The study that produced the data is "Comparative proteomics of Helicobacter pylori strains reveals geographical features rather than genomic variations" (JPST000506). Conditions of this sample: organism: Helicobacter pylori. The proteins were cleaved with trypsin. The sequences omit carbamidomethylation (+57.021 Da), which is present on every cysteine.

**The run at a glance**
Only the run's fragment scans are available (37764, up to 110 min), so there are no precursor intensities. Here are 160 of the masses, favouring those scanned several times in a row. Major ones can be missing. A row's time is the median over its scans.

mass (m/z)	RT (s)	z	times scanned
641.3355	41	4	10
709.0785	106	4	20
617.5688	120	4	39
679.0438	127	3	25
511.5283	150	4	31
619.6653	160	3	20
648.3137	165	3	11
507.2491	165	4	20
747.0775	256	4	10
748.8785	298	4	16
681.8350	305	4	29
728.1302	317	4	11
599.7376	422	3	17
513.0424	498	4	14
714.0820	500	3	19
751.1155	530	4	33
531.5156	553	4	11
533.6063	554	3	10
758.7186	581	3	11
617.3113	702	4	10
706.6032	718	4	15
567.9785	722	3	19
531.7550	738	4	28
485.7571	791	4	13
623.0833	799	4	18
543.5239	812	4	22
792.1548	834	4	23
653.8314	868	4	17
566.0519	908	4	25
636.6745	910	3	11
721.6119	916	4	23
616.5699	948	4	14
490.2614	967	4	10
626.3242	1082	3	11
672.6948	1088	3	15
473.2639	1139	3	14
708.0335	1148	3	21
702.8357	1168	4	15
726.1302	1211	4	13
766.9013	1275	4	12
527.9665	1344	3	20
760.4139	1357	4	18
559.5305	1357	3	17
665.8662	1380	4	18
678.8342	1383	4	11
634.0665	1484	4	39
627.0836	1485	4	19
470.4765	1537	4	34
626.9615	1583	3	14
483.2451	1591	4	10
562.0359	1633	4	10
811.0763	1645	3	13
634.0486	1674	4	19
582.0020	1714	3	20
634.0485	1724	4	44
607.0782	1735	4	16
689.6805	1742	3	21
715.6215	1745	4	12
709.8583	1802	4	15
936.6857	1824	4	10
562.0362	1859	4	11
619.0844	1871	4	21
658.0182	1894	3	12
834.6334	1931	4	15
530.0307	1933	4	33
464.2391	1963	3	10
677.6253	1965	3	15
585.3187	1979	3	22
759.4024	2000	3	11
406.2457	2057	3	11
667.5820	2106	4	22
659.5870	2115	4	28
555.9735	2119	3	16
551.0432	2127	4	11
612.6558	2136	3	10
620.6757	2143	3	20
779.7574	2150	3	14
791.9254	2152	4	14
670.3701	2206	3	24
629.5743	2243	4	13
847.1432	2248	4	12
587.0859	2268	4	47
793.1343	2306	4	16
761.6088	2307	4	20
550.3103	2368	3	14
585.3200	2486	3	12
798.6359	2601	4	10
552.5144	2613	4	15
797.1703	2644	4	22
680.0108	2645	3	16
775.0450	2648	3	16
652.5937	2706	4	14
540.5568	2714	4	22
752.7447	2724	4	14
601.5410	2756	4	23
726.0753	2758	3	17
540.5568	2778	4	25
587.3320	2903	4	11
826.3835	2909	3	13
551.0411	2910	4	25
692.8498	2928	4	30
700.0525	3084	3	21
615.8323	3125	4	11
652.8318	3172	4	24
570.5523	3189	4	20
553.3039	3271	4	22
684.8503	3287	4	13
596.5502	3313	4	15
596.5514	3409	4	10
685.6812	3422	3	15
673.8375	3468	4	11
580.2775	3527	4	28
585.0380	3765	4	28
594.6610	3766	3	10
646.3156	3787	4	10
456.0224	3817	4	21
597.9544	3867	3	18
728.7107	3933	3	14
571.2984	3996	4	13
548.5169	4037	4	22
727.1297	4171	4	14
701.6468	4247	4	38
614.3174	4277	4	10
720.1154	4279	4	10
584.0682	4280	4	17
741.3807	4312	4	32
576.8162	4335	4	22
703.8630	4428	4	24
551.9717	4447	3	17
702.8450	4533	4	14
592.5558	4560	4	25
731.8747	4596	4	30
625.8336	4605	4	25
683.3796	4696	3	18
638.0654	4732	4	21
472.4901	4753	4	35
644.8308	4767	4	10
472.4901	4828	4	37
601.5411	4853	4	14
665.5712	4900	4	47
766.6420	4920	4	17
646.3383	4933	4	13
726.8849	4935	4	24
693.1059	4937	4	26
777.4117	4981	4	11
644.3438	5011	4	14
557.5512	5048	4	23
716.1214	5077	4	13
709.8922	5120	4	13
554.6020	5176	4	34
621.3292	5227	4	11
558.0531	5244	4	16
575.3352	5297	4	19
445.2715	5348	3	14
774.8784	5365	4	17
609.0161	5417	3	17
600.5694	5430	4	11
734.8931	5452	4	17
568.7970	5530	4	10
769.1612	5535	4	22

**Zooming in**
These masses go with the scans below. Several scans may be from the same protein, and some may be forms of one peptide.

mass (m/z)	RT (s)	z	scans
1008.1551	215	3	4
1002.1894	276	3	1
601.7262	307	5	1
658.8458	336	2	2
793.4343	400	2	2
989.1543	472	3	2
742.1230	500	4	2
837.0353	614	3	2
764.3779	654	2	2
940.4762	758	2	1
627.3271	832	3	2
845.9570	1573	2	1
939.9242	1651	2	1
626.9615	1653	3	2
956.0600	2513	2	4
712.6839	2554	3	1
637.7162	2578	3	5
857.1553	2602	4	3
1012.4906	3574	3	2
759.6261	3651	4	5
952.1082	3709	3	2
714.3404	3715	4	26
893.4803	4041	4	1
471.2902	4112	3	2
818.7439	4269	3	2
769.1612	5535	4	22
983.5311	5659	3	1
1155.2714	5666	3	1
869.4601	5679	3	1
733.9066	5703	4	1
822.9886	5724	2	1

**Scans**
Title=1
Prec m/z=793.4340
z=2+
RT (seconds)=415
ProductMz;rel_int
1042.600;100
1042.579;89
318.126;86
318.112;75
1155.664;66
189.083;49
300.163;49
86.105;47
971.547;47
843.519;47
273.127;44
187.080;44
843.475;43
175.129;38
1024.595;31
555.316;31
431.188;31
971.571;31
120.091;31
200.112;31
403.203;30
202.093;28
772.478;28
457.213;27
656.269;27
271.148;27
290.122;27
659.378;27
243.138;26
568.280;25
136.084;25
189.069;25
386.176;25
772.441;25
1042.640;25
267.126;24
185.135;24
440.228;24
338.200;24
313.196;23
Assignments:
y6: 659.378
y7: 772.478
y8: 843.519
y9: 971.571
y10: 1042.600
y11: 1155.664
b2: 189.069
b3: 318.112
b4: 431.188
y5-NH3: 555.316
y10-H2O: 1024.595
a3: 290.122
a4: 403.203
First choice: MGELIAQALSNAVLR
Conf.: very strong

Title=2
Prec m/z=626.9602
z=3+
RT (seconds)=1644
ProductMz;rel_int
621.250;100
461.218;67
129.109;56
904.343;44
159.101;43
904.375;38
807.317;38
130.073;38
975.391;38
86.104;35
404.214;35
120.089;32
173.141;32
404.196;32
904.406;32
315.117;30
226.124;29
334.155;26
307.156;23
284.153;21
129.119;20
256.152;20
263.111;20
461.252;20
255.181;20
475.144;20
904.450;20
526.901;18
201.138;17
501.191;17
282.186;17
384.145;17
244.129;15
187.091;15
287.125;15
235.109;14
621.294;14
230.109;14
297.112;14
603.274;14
Assignments:
y3: 404.196
y4: 461.218
y5: 621.250
y6: 807.317
y7: 904.375
b3: 244.129
b8: 904.450
p-NH3³⁺: 621.294
internal CGPC: 475.144
internal PWCG: 501.191
First choice: GVSLVDFWAPWCGPCK
Conf.: strong

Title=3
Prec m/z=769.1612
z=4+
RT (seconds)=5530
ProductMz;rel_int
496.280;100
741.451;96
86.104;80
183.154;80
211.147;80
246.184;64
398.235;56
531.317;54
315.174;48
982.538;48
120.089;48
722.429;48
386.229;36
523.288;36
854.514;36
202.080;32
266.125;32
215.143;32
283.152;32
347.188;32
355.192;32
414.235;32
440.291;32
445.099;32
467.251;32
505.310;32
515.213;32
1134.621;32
Assignments:
y2: 246.184
y5: 531.317
y7: 741.451
b3: 202.080
b5: 414.235
b9-H2O: 722.429
internal PIVAD: 496.280
First choice: SGGIVIGGVIAPIFFATCEDSGALPIVADVK
Conf.: weak

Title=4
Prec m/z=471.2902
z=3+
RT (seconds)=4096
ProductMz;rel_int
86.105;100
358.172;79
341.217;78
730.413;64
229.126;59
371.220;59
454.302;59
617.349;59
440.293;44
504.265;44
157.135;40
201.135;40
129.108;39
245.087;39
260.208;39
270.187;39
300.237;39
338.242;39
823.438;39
Assignments:
y4: 504.265
y5: 617.349
b4: 341.217
b5: 454.302
a2: 157.135
First choice: AIVGLVEILDELK
Conf.: strong

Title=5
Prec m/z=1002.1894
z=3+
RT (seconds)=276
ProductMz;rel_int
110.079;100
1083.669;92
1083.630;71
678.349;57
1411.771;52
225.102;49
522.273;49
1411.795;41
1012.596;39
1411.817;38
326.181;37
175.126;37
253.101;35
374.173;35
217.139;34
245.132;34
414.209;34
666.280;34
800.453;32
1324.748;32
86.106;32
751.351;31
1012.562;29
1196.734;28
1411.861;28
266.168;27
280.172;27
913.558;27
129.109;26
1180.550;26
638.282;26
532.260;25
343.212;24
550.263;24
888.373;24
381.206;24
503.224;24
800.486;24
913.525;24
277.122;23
Assignments:
y7: 800.453
y8: 913.558
y9: 1012.596
y10: 1083.669
y11: 1196.734
y13: 1411.817
b5: 550.263
b6: 678.349
b10: 1180.550
b5-H2O: 532.260
internal YLH: 414.209
First choice: SPLDHKPFEEYLHSQIAVIGENILVR
Conf.: strong

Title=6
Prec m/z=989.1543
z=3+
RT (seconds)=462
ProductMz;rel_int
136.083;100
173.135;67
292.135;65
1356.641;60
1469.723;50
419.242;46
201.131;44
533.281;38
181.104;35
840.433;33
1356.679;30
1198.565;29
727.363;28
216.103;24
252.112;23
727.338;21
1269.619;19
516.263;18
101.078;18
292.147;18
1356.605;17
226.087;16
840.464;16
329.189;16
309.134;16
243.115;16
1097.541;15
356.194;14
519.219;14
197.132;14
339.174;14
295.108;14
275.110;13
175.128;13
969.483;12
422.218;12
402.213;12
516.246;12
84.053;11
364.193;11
Assignments:
y3: 419.242
y4: 533.281
y6: 727.363
y7: 840.433
y8: 969.483
y9: 1097.541
y11: 1269.619
y12: 1356.679
y13: 1469.723
b3: 364.193
y3-NH3: 402.213
y4-NH3: 516.263
First choice: TVYQLNQSAYSQLLSATQELGHNPFR
Conf.: strong

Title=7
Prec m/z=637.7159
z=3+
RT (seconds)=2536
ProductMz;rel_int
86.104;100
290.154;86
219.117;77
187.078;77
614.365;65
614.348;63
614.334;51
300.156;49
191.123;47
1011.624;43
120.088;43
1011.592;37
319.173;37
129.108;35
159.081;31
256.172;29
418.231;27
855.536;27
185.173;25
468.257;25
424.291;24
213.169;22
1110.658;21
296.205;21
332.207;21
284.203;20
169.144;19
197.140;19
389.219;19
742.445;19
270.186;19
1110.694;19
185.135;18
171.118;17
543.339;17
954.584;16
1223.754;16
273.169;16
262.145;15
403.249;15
Assignments:
y2: 262.145
y4: 418.231
y6: 614.348
y7: 742.445
y8: 855.536
y9: 954.584
y10: 1011.624
y11: 1110.694
y12: 1223.754
b3: 300.156
internal VAFA: 389.219
internal KPVV: 424.291
First choice: DALVAFALVGVLKPVVGDK
Conf.: very strong

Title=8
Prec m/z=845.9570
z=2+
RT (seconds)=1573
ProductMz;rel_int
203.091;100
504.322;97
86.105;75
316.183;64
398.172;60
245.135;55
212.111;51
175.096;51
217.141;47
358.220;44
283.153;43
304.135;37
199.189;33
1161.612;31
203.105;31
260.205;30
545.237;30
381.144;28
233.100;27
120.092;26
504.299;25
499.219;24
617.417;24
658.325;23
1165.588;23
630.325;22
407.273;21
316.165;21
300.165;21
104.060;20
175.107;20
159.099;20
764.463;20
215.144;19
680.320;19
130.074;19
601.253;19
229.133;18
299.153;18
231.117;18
Assignments:
y3: 407.273
y4: 504.322
y6: 764.463
y10: 1161.612
b3: 316.165
First choice: MAIITPNADFLPFLK
Conf.: strong

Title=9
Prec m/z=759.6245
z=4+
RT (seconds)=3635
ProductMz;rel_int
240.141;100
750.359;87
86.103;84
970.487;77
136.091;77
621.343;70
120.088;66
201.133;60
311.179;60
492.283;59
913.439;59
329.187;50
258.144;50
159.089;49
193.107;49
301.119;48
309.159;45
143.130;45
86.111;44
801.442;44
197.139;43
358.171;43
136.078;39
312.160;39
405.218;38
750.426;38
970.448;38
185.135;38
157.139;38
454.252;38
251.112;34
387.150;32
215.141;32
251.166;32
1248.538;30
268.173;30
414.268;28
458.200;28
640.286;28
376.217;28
Assignments:
y4: 492.283
y5: 621.343
y7: 913.439
y8: 970.448
y10: 1248.538
b3: 258.144
b4: 329.187
immonium Y: 136.078
First choice: GLSAISLSTDTSALTAIANDYGYEEVFAR
Conf.: weak
Alternative assignments: GLSALSLSTDTSALTAIANDYGYEEVFAR - weak
Mass alone cannot separate the I and L versions.

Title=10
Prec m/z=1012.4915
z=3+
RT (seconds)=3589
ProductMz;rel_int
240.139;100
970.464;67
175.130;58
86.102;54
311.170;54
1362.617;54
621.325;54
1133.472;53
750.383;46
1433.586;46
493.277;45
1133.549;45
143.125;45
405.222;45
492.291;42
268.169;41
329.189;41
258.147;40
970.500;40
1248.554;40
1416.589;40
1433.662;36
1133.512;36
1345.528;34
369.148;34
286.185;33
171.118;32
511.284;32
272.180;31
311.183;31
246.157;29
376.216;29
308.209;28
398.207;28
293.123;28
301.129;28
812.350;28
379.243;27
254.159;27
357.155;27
Assignments:
y2: 246.157
y4: 492.291
y5: 621.325
y5²⁺: 311.170
y6: 750.383
y8: 970.464
y9: 1133.512
y10: 1248.554
y11: 1362.617
y12: 1433.662
b3: 258.147
b12: 1133.549
y12-NH3: 1416.589
b3-H2O: 240.139
b6-H2O: 511.284
First choice: GLSAISLSTDTSALTAIANDYGYEEVFAR
Conf.: weak
Alternative assignments: GLSALSLSTDTSALTAIANDYGYEEVFAR - weak
Mass alone cannot separate the I and L versions.

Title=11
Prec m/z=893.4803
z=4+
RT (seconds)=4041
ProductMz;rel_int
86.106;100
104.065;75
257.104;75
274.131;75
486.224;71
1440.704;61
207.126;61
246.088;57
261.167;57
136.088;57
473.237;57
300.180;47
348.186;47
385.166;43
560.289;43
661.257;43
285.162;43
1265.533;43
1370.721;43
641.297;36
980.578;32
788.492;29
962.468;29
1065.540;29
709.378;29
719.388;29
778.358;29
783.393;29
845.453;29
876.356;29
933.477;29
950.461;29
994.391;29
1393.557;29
Assignments: -
First choice: no reliable match

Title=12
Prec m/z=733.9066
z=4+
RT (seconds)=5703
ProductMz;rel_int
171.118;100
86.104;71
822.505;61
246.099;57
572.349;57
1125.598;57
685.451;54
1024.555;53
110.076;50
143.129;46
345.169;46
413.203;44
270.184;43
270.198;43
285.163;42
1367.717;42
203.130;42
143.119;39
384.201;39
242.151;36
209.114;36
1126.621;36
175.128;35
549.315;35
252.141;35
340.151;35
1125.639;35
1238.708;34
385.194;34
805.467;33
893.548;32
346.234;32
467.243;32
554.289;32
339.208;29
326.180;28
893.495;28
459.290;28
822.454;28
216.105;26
Assignments:
y5: 572.349
y6: 685.451
y7: 822.505
y8: 893.548
y9: 1024.555
y10: 1125.639
y11: 1238.708
b3: 270.184
y7-NH3: 805.467
a2: 143.119
internal AAV: 242.151
First choice: GIVVMNIPTANTIAAVELTMAHLINAVR
Conf.: strong

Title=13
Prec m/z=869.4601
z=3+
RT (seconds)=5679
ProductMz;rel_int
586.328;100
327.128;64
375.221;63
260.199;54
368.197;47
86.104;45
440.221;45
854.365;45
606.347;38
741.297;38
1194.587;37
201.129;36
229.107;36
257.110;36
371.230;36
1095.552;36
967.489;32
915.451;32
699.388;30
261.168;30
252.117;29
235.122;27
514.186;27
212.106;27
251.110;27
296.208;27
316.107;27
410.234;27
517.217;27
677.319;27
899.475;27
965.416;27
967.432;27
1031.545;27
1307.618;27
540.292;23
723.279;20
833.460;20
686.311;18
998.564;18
Assignments:
y2: 260.199
y3: 375.221
y5: 586.328
b6: 741.297
b10: 1194.587
b6-H2O: 723.279
internal PND: 327.128
First choice: DM[Oxidation]VQNHLLQVLSLIATDLPNDLK
Conf.: weak

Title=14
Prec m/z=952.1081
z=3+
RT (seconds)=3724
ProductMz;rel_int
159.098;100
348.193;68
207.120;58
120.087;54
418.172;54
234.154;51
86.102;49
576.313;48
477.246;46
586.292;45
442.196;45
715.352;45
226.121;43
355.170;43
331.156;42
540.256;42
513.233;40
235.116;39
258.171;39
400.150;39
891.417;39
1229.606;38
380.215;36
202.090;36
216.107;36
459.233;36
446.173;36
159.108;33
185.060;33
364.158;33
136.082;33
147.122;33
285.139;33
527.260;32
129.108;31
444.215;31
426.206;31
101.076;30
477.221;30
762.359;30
Assignments:
y3: 348.193
y4: 477.221
y7: 891.417
b11: 1229.606
y3-NH3: 331.156
b4-H2O: 400.150
b5-H2O: 513.233
First choice: DSQSLLSTHFLESFEELEWVENSK
Conf.: weak

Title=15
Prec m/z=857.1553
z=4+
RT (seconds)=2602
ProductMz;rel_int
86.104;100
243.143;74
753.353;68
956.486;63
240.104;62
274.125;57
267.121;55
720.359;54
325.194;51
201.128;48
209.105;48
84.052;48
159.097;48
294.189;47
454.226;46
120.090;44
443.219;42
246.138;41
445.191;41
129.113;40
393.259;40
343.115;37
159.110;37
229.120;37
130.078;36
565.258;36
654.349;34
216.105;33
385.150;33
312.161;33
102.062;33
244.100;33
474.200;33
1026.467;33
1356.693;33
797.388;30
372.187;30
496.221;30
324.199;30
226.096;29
Assignments:
y6: 753.353
y8: 1026.467
b2: 229.120
b7-H2O: 797.388
First choice: EVLESWANAEWFLNKEPLNECIEACVFK
Conf.: weak

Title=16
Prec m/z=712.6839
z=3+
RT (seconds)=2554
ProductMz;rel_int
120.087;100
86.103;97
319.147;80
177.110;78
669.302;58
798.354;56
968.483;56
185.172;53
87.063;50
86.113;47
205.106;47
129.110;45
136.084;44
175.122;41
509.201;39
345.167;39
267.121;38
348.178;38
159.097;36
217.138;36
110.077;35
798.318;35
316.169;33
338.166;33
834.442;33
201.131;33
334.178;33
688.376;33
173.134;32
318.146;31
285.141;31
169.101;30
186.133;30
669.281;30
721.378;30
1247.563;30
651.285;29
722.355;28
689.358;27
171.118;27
Assignments: -
First choice: unidentified

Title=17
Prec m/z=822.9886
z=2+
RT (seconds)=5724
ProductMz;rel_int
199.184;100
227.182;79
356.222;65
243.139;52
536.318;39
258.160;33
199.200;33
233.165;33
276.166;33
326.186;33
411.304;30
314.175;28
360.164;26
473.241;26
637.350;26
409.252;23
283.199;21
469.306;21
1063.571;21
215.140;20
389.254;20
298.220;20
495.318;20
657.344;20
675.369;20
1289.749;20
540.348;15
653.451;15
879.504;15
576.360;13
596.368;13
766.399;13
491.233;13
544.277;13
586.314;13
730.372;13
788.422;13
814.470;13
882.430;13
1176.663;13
Assignments:
y4: 536.318
y5: 637.350
y6: 766.399
y11: 1289.749
b3: 356.222
b4: 469.306
a2: 199.184
p-NH3²⁺: 814.470
First choice: LLELLALLETFIEK
Conf.: strong

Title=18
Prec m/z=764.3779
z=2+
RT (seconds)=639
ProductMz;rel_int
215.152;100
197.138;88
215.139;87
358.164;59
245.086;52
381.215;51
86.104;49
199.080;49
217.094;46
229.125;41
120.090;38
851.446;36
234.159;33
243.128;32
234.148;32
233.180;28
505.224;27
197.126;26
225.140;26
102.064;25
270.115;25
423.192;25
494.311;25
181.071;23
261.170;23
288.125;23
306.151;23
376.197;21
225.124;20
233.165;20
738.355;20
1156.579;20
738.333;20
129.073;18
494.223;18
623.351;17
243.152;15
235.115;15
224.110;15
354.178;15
Assignments:
y2: 234.148
y3: 381.215
y5: 623.351
y6: 738.355
y7: 851.446
y10: 1156.579
b2-H2O: 225.124
a2: 215.139
internal IDE: 358.164
First choice: EIESAFIDELFSK
Conf.: very strong

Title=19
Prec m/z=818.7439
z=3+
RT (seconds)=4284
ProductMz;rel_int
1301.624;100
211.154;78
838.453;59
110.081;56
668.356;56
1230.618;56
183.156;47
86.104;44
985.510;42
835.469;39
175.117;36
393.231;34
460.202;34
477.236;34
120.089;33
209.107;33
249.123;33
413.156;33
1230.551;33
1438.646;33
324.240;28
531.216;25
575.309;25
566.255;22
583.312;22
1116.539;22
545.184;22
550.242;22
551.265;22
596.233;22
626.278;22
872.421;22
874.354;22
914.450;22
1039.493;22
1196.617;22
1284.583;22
Assignments:
y1: 175.117
y3: 393.231
y5: 668.356
y7: 838.453
y8: 985.510
y10: 1230.618
y11: 1301.624
a2: 249.123
First choice: EFPLILSSEHANMFGIFQAFR
Conf.: strong

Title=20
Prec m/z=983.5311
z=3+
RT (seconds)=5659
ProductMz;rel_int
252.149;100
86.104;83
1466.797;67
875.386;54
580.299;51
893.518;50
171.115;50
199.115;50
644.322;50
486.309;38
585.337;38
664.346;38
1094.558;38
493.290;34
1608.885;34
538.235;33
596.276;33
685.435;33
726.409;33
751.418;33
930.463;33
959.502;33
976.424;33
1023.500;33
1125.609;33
Assignments:
y6: 685.435
y8: 893.518
y10: 1125.609
y13: 1466.797
y15: 1608.885
b2: 171.115
First choice: GIVVM[Oxidation]NIPTANTIAAVELTMAHLINAVR
Conf.: weak

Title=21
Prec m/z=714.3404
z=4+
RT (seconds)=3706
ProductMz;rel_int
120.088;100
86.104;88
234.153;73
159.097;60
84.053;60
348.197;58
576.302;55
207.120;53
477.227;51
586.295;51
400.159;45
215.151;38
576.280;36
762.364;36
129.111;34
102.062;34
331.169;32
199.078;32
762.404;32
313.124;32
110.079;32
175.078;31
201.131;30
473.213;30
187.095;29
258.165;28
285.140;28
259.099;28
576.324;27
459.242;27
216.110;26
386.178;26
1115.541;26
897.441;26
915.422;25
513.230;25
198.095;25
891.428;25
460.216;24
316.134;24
Assignments:
y4: 477.227
y5: 576.302
y6: 762.364
y7: 891.428
y9-H2O: 1115.541
b5-H2O: 513.230
First choice: DSQSLLSTHFLESFEELEWVENSK
Conf.: weak

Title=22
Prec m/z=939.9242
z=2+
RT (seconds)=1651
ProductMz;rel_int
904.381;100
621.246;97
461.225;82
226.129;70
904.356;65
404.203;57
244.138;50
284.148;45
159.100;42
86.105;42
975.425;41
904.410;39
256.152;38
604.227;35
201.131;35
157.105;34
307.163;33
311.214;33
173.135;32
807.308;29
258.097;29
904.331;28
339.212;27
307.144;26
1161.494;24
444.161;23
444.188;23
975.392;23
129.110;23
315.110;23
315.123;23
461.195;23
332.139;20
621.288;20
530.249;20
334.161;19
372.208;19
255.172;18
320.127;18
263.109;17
The same neutral mass as scan 2, in a different charge state and at about the same time. The peaks in common include scan 2's y3, y4, y5 and y7.
Assignments:
y2: 307.144
y3: 404.203
y4: 461.225
y5: 621.246
y7: 904.381
y8: 975.425
y9: 1161.494
y4-NH3: 444.188
y5-NH3: 604.227
First choice: GVSLVDFWAPWCGPCK
Conf.: strong

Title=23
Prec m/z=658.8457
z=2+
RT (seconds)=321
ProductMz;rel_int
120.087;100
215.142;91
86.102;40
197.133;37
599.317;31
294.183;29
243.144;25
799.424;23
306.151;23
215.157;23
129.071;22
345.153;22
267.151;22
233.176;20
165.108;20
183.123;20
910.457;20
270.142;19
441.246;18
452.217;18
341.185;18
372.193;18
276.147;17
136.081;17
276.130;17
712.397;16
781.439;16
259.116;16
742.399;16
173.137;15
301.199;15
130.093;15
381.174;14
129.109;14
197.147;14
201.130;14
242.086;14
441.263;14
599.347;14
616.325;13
Assignments:
y2: 294.183
y3: 441.246
y5: 599.317
y6: 712.397
y7: 799.424
y7-H2O: 781.439
y8-NH3: 910.457
b3-H2O: 372.193
a2: 215.142
First choice: EIFQSISAFFK
Conf.: very strong

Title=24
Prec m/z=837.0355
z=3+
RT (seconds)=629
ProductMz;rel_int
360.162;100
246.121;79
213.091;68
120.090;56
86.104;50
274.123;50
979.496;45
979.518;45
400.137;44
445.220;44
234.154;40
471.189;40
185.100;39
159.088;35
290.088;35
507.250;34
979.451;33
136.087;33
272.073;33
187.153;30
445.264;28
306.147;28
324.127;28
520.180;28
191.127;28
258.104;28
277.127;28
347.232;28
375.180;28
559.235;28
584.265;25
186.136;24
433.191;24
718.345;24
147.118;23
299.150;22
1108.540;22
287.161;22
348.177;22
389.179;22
Assignments:
y3: 347.232
y4: 507.250
y8: 979.496
y9: 1108.540
First choice: TGSMFAFEQCEIEPDFLCLSK
Conf.: weak

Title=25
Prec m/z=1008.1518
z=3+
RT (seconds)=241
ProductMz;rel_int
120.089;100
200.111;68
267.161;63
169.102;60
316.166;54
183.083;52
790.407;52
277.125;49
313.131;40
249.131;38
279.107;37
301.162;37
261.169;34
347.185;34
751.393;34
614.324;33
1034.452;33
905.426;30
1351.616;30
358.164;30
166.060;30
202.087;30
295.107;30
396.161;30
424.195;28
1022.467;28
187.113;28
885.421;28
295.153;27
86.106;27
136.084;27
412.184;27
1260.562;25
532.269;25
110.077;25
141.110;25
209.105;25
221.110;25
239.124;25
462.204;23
Assignments:
y7: 885.421
y8: 1022.467
y10: 1260.562
b8-H2O: 905.426
First choice: AQFFENSVLLPAFINAHTHFEFSNNK
Conf.: weak

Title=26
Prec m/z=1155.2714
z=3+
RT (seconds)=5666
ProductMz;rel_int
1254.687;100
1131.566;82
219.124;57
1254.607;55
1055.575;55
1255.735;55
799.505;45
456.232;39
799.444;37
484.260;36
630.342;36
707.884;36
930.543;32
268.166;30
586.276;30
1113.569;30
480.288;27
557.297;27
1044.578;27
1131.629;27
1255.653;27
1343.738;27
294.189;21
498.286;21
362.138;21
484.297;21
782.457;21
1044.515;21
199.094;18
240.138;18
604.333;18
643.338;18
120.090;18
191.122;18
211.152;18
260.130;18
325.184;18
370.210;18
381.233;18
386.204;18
Assignments:
y11: 1254.687
b12: 1131.566
b14: 1343.738
b12-H2O: 1113.569
First choice: FPLGISFPAGSGLVAFAAVTGTM[Oxidation]PLNMPESVLVR at M+1
Conf.: weak

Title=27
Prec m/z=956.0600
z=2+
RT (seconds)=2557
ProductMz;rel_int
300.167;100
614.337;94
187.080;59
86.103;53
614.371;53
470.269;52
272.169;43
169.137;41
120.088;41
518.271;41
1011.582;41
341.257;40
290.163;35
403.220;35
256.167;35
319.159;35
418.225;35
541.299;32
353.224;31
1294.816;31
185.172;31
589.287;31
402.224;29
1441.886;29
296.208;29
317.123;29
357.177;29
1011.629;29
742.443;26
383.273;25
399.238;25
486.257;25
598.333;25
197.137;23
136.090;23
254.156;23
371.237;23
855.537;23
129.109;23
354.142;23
Same neutral mass as scan 7, at another charge and at about the same time. Shared peaks include that scan's y4, y7, y8 and y10.
Assignments:
y3: 319.159
y4: 418.225
y7: 742.443
y8: 855.537
y10: 1011.629
y13: 1294.816
y14: 1441.886
b5: 470.269
First choice: DALVAFALVGVLKPVVGDK
Conf.: strong

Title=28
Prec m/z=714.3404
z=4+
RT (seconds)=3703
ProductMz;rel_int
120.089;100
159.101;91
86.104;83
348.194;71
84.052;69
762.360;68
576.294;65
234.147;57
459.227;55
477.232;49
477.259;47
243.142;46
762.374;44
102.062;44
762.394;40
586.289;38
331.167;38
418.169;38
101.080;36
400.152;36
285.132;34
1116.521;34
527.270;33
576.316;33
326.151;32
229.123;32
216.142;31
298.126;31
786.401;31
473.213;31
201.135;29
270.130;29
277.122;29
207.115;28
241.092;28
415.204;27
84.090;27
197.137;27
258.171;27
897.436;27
Assignments:
y2: 234.147
y3: 348.194
y4: 477.232
y5: 576.294
y6: 762.374
b10: 1116.521
y3-NH3: 331.167
y4-H2O: 459.227
b4-H2O: 400.152
internal STHF: 473.213
First choice: DSQSLLSTHFLESFEELEWVENSK
Conf.: strong

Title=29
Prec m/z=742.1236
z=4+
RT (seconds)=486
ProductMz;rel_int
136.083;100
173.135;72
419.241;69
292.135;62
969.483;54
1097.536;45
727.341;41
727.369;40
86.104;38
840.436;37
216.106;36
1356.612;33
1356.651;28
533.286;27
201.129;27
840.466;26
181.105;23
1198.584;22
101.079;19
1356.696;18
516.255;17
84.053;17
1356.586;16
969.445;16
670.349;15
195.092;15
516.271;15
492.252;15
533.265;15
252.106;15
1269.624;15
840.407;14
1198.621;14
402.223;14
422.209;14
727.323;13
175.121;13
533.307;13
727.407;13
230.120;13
The same neutral mass as scan 6, at another charge and at about the same time. Shared peaks include scan 6's y3, y4, y6, y7, y8, y9, y11 and y12.
Assignments:
y1: 175.121
y3: 419.241
y4: 533.286
y5: 670.349
y6: 727.369
y7: 840.436
y8: 969.483
y9: 1097.536
y10: 1198.584
y11: 1269.624
y12: 1356.651
b4: 492.252
y4-NH3: 516.255
First choice: TVYQLNQSAYSQLLSATQELGHNPFR
Conf.: strong

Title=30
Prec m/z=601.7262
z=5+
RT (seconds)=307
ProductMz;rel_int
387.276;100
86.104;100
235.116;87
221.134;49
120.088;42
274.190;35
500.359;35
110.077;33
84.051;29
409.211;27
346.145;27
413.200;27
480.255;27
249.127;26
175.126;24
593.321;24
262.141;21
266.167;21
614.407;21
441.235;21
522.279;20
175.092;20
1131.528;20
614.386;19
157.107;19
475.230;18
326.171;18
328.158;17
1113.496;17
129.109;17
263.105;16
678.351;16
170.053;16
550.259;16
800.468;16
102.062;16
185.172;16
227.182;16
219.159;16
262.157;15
Same neutral mass as scan 5, in a different charge state. The peaks in common include that scan's b5, b6 and y7.
Assignments:
y2: 274.190
y3: 387.276
y4: 500.359
y5: 614.407
y7: 800.468
b4: 413.200
b5: 550.259
b6: 678.351
First choice: SPLDHKPFEEYLHSQIAVIGENILVR
Conf.: strong

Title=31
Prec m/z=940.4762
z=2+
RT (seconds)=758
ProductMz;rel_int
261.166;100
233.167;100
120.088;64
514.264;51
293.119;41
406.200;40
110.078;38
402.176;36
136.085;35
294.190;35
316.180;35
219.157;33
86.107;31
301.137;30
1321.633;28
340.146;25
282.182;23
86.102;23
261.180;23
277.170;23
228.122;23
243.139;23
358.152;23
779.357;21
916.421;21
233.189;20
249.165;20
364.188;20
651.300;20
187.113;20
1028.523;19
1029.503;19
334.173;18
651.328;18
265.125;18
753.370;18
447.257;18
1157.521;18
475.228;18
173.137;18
Assignments:
y4: 514.264
y5: 651.328
y8: 1028.523
b4: 447.257
y3-NH3: 334.173
a2: 233.167
First choice: LFVSLYEIYTHYGFK
Conf.: strong

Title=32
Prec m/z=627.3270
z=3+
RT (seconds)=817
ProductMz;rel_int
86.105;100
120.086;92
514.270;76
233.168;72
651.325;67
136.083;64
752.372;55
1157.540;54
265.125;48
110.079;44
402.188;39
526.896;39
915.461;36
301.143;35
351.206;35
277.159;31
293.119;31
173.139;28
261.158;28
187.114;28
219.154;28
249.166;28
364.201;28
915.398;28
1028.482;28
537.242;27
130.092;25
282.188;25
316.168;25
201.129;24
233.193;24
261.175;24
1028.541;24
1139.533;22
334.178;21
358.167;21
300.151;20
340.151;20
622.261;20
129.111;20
Assignments:
y3: 351.206
y4: 514.270
y5: 651.325
y6: 752.372
y9: 1157.540
b2: 261.158
y2-NH3: 277.159
y3-NH3: 334.178
y9-H2O: 1139.533
a2: 233.168
First choice: LFVSLYEIYTHYGFK
Conf.: strong

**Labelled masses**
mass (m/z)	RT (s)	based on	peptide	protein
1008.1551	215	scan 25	AQFFENSVLLPAFINAHTHFEFSNNK (uncertain)	Metal-dependent hydrolase (A0ABD7CBR0), if the peptide is right
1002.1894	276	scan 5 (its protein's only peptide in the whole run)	SPLDHKPFEEYLHSQIAVIGENILVR	tsf (rests on one peptide)
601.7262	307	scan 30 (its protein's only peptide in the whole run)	SPLDHKPFEEYLHSQIAVIGENILVR	tsf (rests on one peptide)
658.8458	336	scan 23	EIFQSISAFFK	zwf
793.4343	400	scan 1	MGELIAQALSNAVLR	Polyprenyl synthetase family protein (A0A7K1NYJ3)
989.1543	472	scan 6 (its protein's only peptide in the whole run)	TVYQLNQSAYSQLLSATQELGHNPFR	Putative Outer membrane protein (A0A6F8EKS1) (rests on one peptide)
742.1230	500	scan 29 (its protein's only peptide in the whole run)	TVYQLNQSAYSQLLSATQELGHNPFR	Putative Outer membrane protein (A0A6F8EKS1) (rests on one peptide)
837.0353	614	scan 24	TGSMFAFEQCEIEPDFLCLSK (uncertain)	a variant or close relative of bioA, if the peptide is right
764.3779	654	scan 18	EIESAFIDELFSK	Polyprenyl synthetase family protein (A0A7K1NYJ3)
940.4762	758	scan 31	LFVSLYEIYTHYGFK	zwf
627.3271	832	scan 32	LFVSLYEIYTHYGFK	zwf
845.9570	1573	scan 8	MAIITPNADFLPFLK	Exonuclease (A0A377RM10)
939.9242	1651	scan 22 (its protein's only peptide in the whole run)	GVSLVDFWAPWCGPCK	trxA (rests on one peptide)
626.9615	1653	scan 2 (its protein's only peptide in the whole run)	GVSLVDFWAPWCGPCK	trxA (rests on one peptide)
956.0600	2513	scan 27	DALVAFALVGVLKPVVGDK	D-3-phosphoglycerate dehydrogenase (A0A1Q9G2Z5)
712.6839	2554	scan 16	no label	-
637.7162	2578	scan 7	DALVAFALVGVLKPVVGDK	D-3-phosphoglycerate dehydrogenase (A0A1Q9G2Z5)
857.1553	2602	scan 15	EVLESWANAEWFLNKEPLNECIEACVFK (uncertain)	acnB, if the peptide is right
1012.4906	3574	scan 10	GLSAISLSTDTSALTAIANDYGYEEVFAR (I or L uncertain)	gmhA
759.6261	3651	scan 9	GLSAISLSTDTSALTAIANDYGYEEVFAR (I or L uncertain)	gmhA
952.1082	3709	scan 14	DSQSLLSTHFLESFEELEWVENSK (uncertain)	Metal-dependent hydrolase (A0ABD7CBR0), if the peptide is right
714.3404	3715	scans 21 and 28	DSQSLLSTHFLESFEELEWVENSK	Metal-dependent hydrolase (A0ABD7CBR0)
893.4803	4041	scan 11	no label	-
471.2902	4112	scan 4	AIVGLVEILDELK	a variant or close relative of bioA
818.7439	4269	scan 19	EFPLILSSEHANMFGIFQAFR	Arginase (A0AB36KDH7)
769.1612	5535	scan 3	SGGIVIGGVIAPIFFATCEDSGALPIVADVK (uncertain)	acnB, if the peptide is right
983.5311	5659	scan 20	GIVVM[Oxidation]NIPTANTIAAVELTMAHLINAVR (uncertain)	D-3-phosphoglycerate dehydrogenase (A0A1Q9G2Z5), if the peptide is right
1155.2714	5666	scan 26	FPLGISFPAGSGLVAFAAVTGTM[Oxidation]PLNMPESVLVR at M+1 (only a guess)	acnB, if the peptide is right
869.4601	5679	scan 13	DM[Oxidation]VQNHLLQVLSLIATDLPNDLK (uncertain)	zwf, if the peptide is right
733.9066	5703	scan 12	GIVVMNIPTANTIAAVELTMAHLINAVR	D-3-phosphoglycerate dehydrogenase (A0A1Q9G2Z5)
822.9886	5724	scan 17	LLELLALLETFIEK	DUF2018 family protein (A0ABD7CBT0)

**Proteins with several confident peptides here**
- Scans 1 and 18: 2 peptides of Polyprenyl synthetase family protein (F7218_00695, A0A7K1NYJ3). These scans cover residues 19-31 and 119-133 of its 307 residues.
- Scans 7, 12 and 27: 2 peptides of D-3-phosphoglycerate dehydrogenase (F7218_05910, A0A1Q9G2Z5). These scans cover residues 88-115 and 362-380 of its 524 residues. Scan 20 may belong here too.
- Scans 23, 31 and 32: 2 peptides of Glucose-6-phosphate 1-dehydrogenase (zwf, A0A7G1HRG1). These scans cover residues 20-34 and 146-156 of its 425 residues. Scan 13 may belong here too.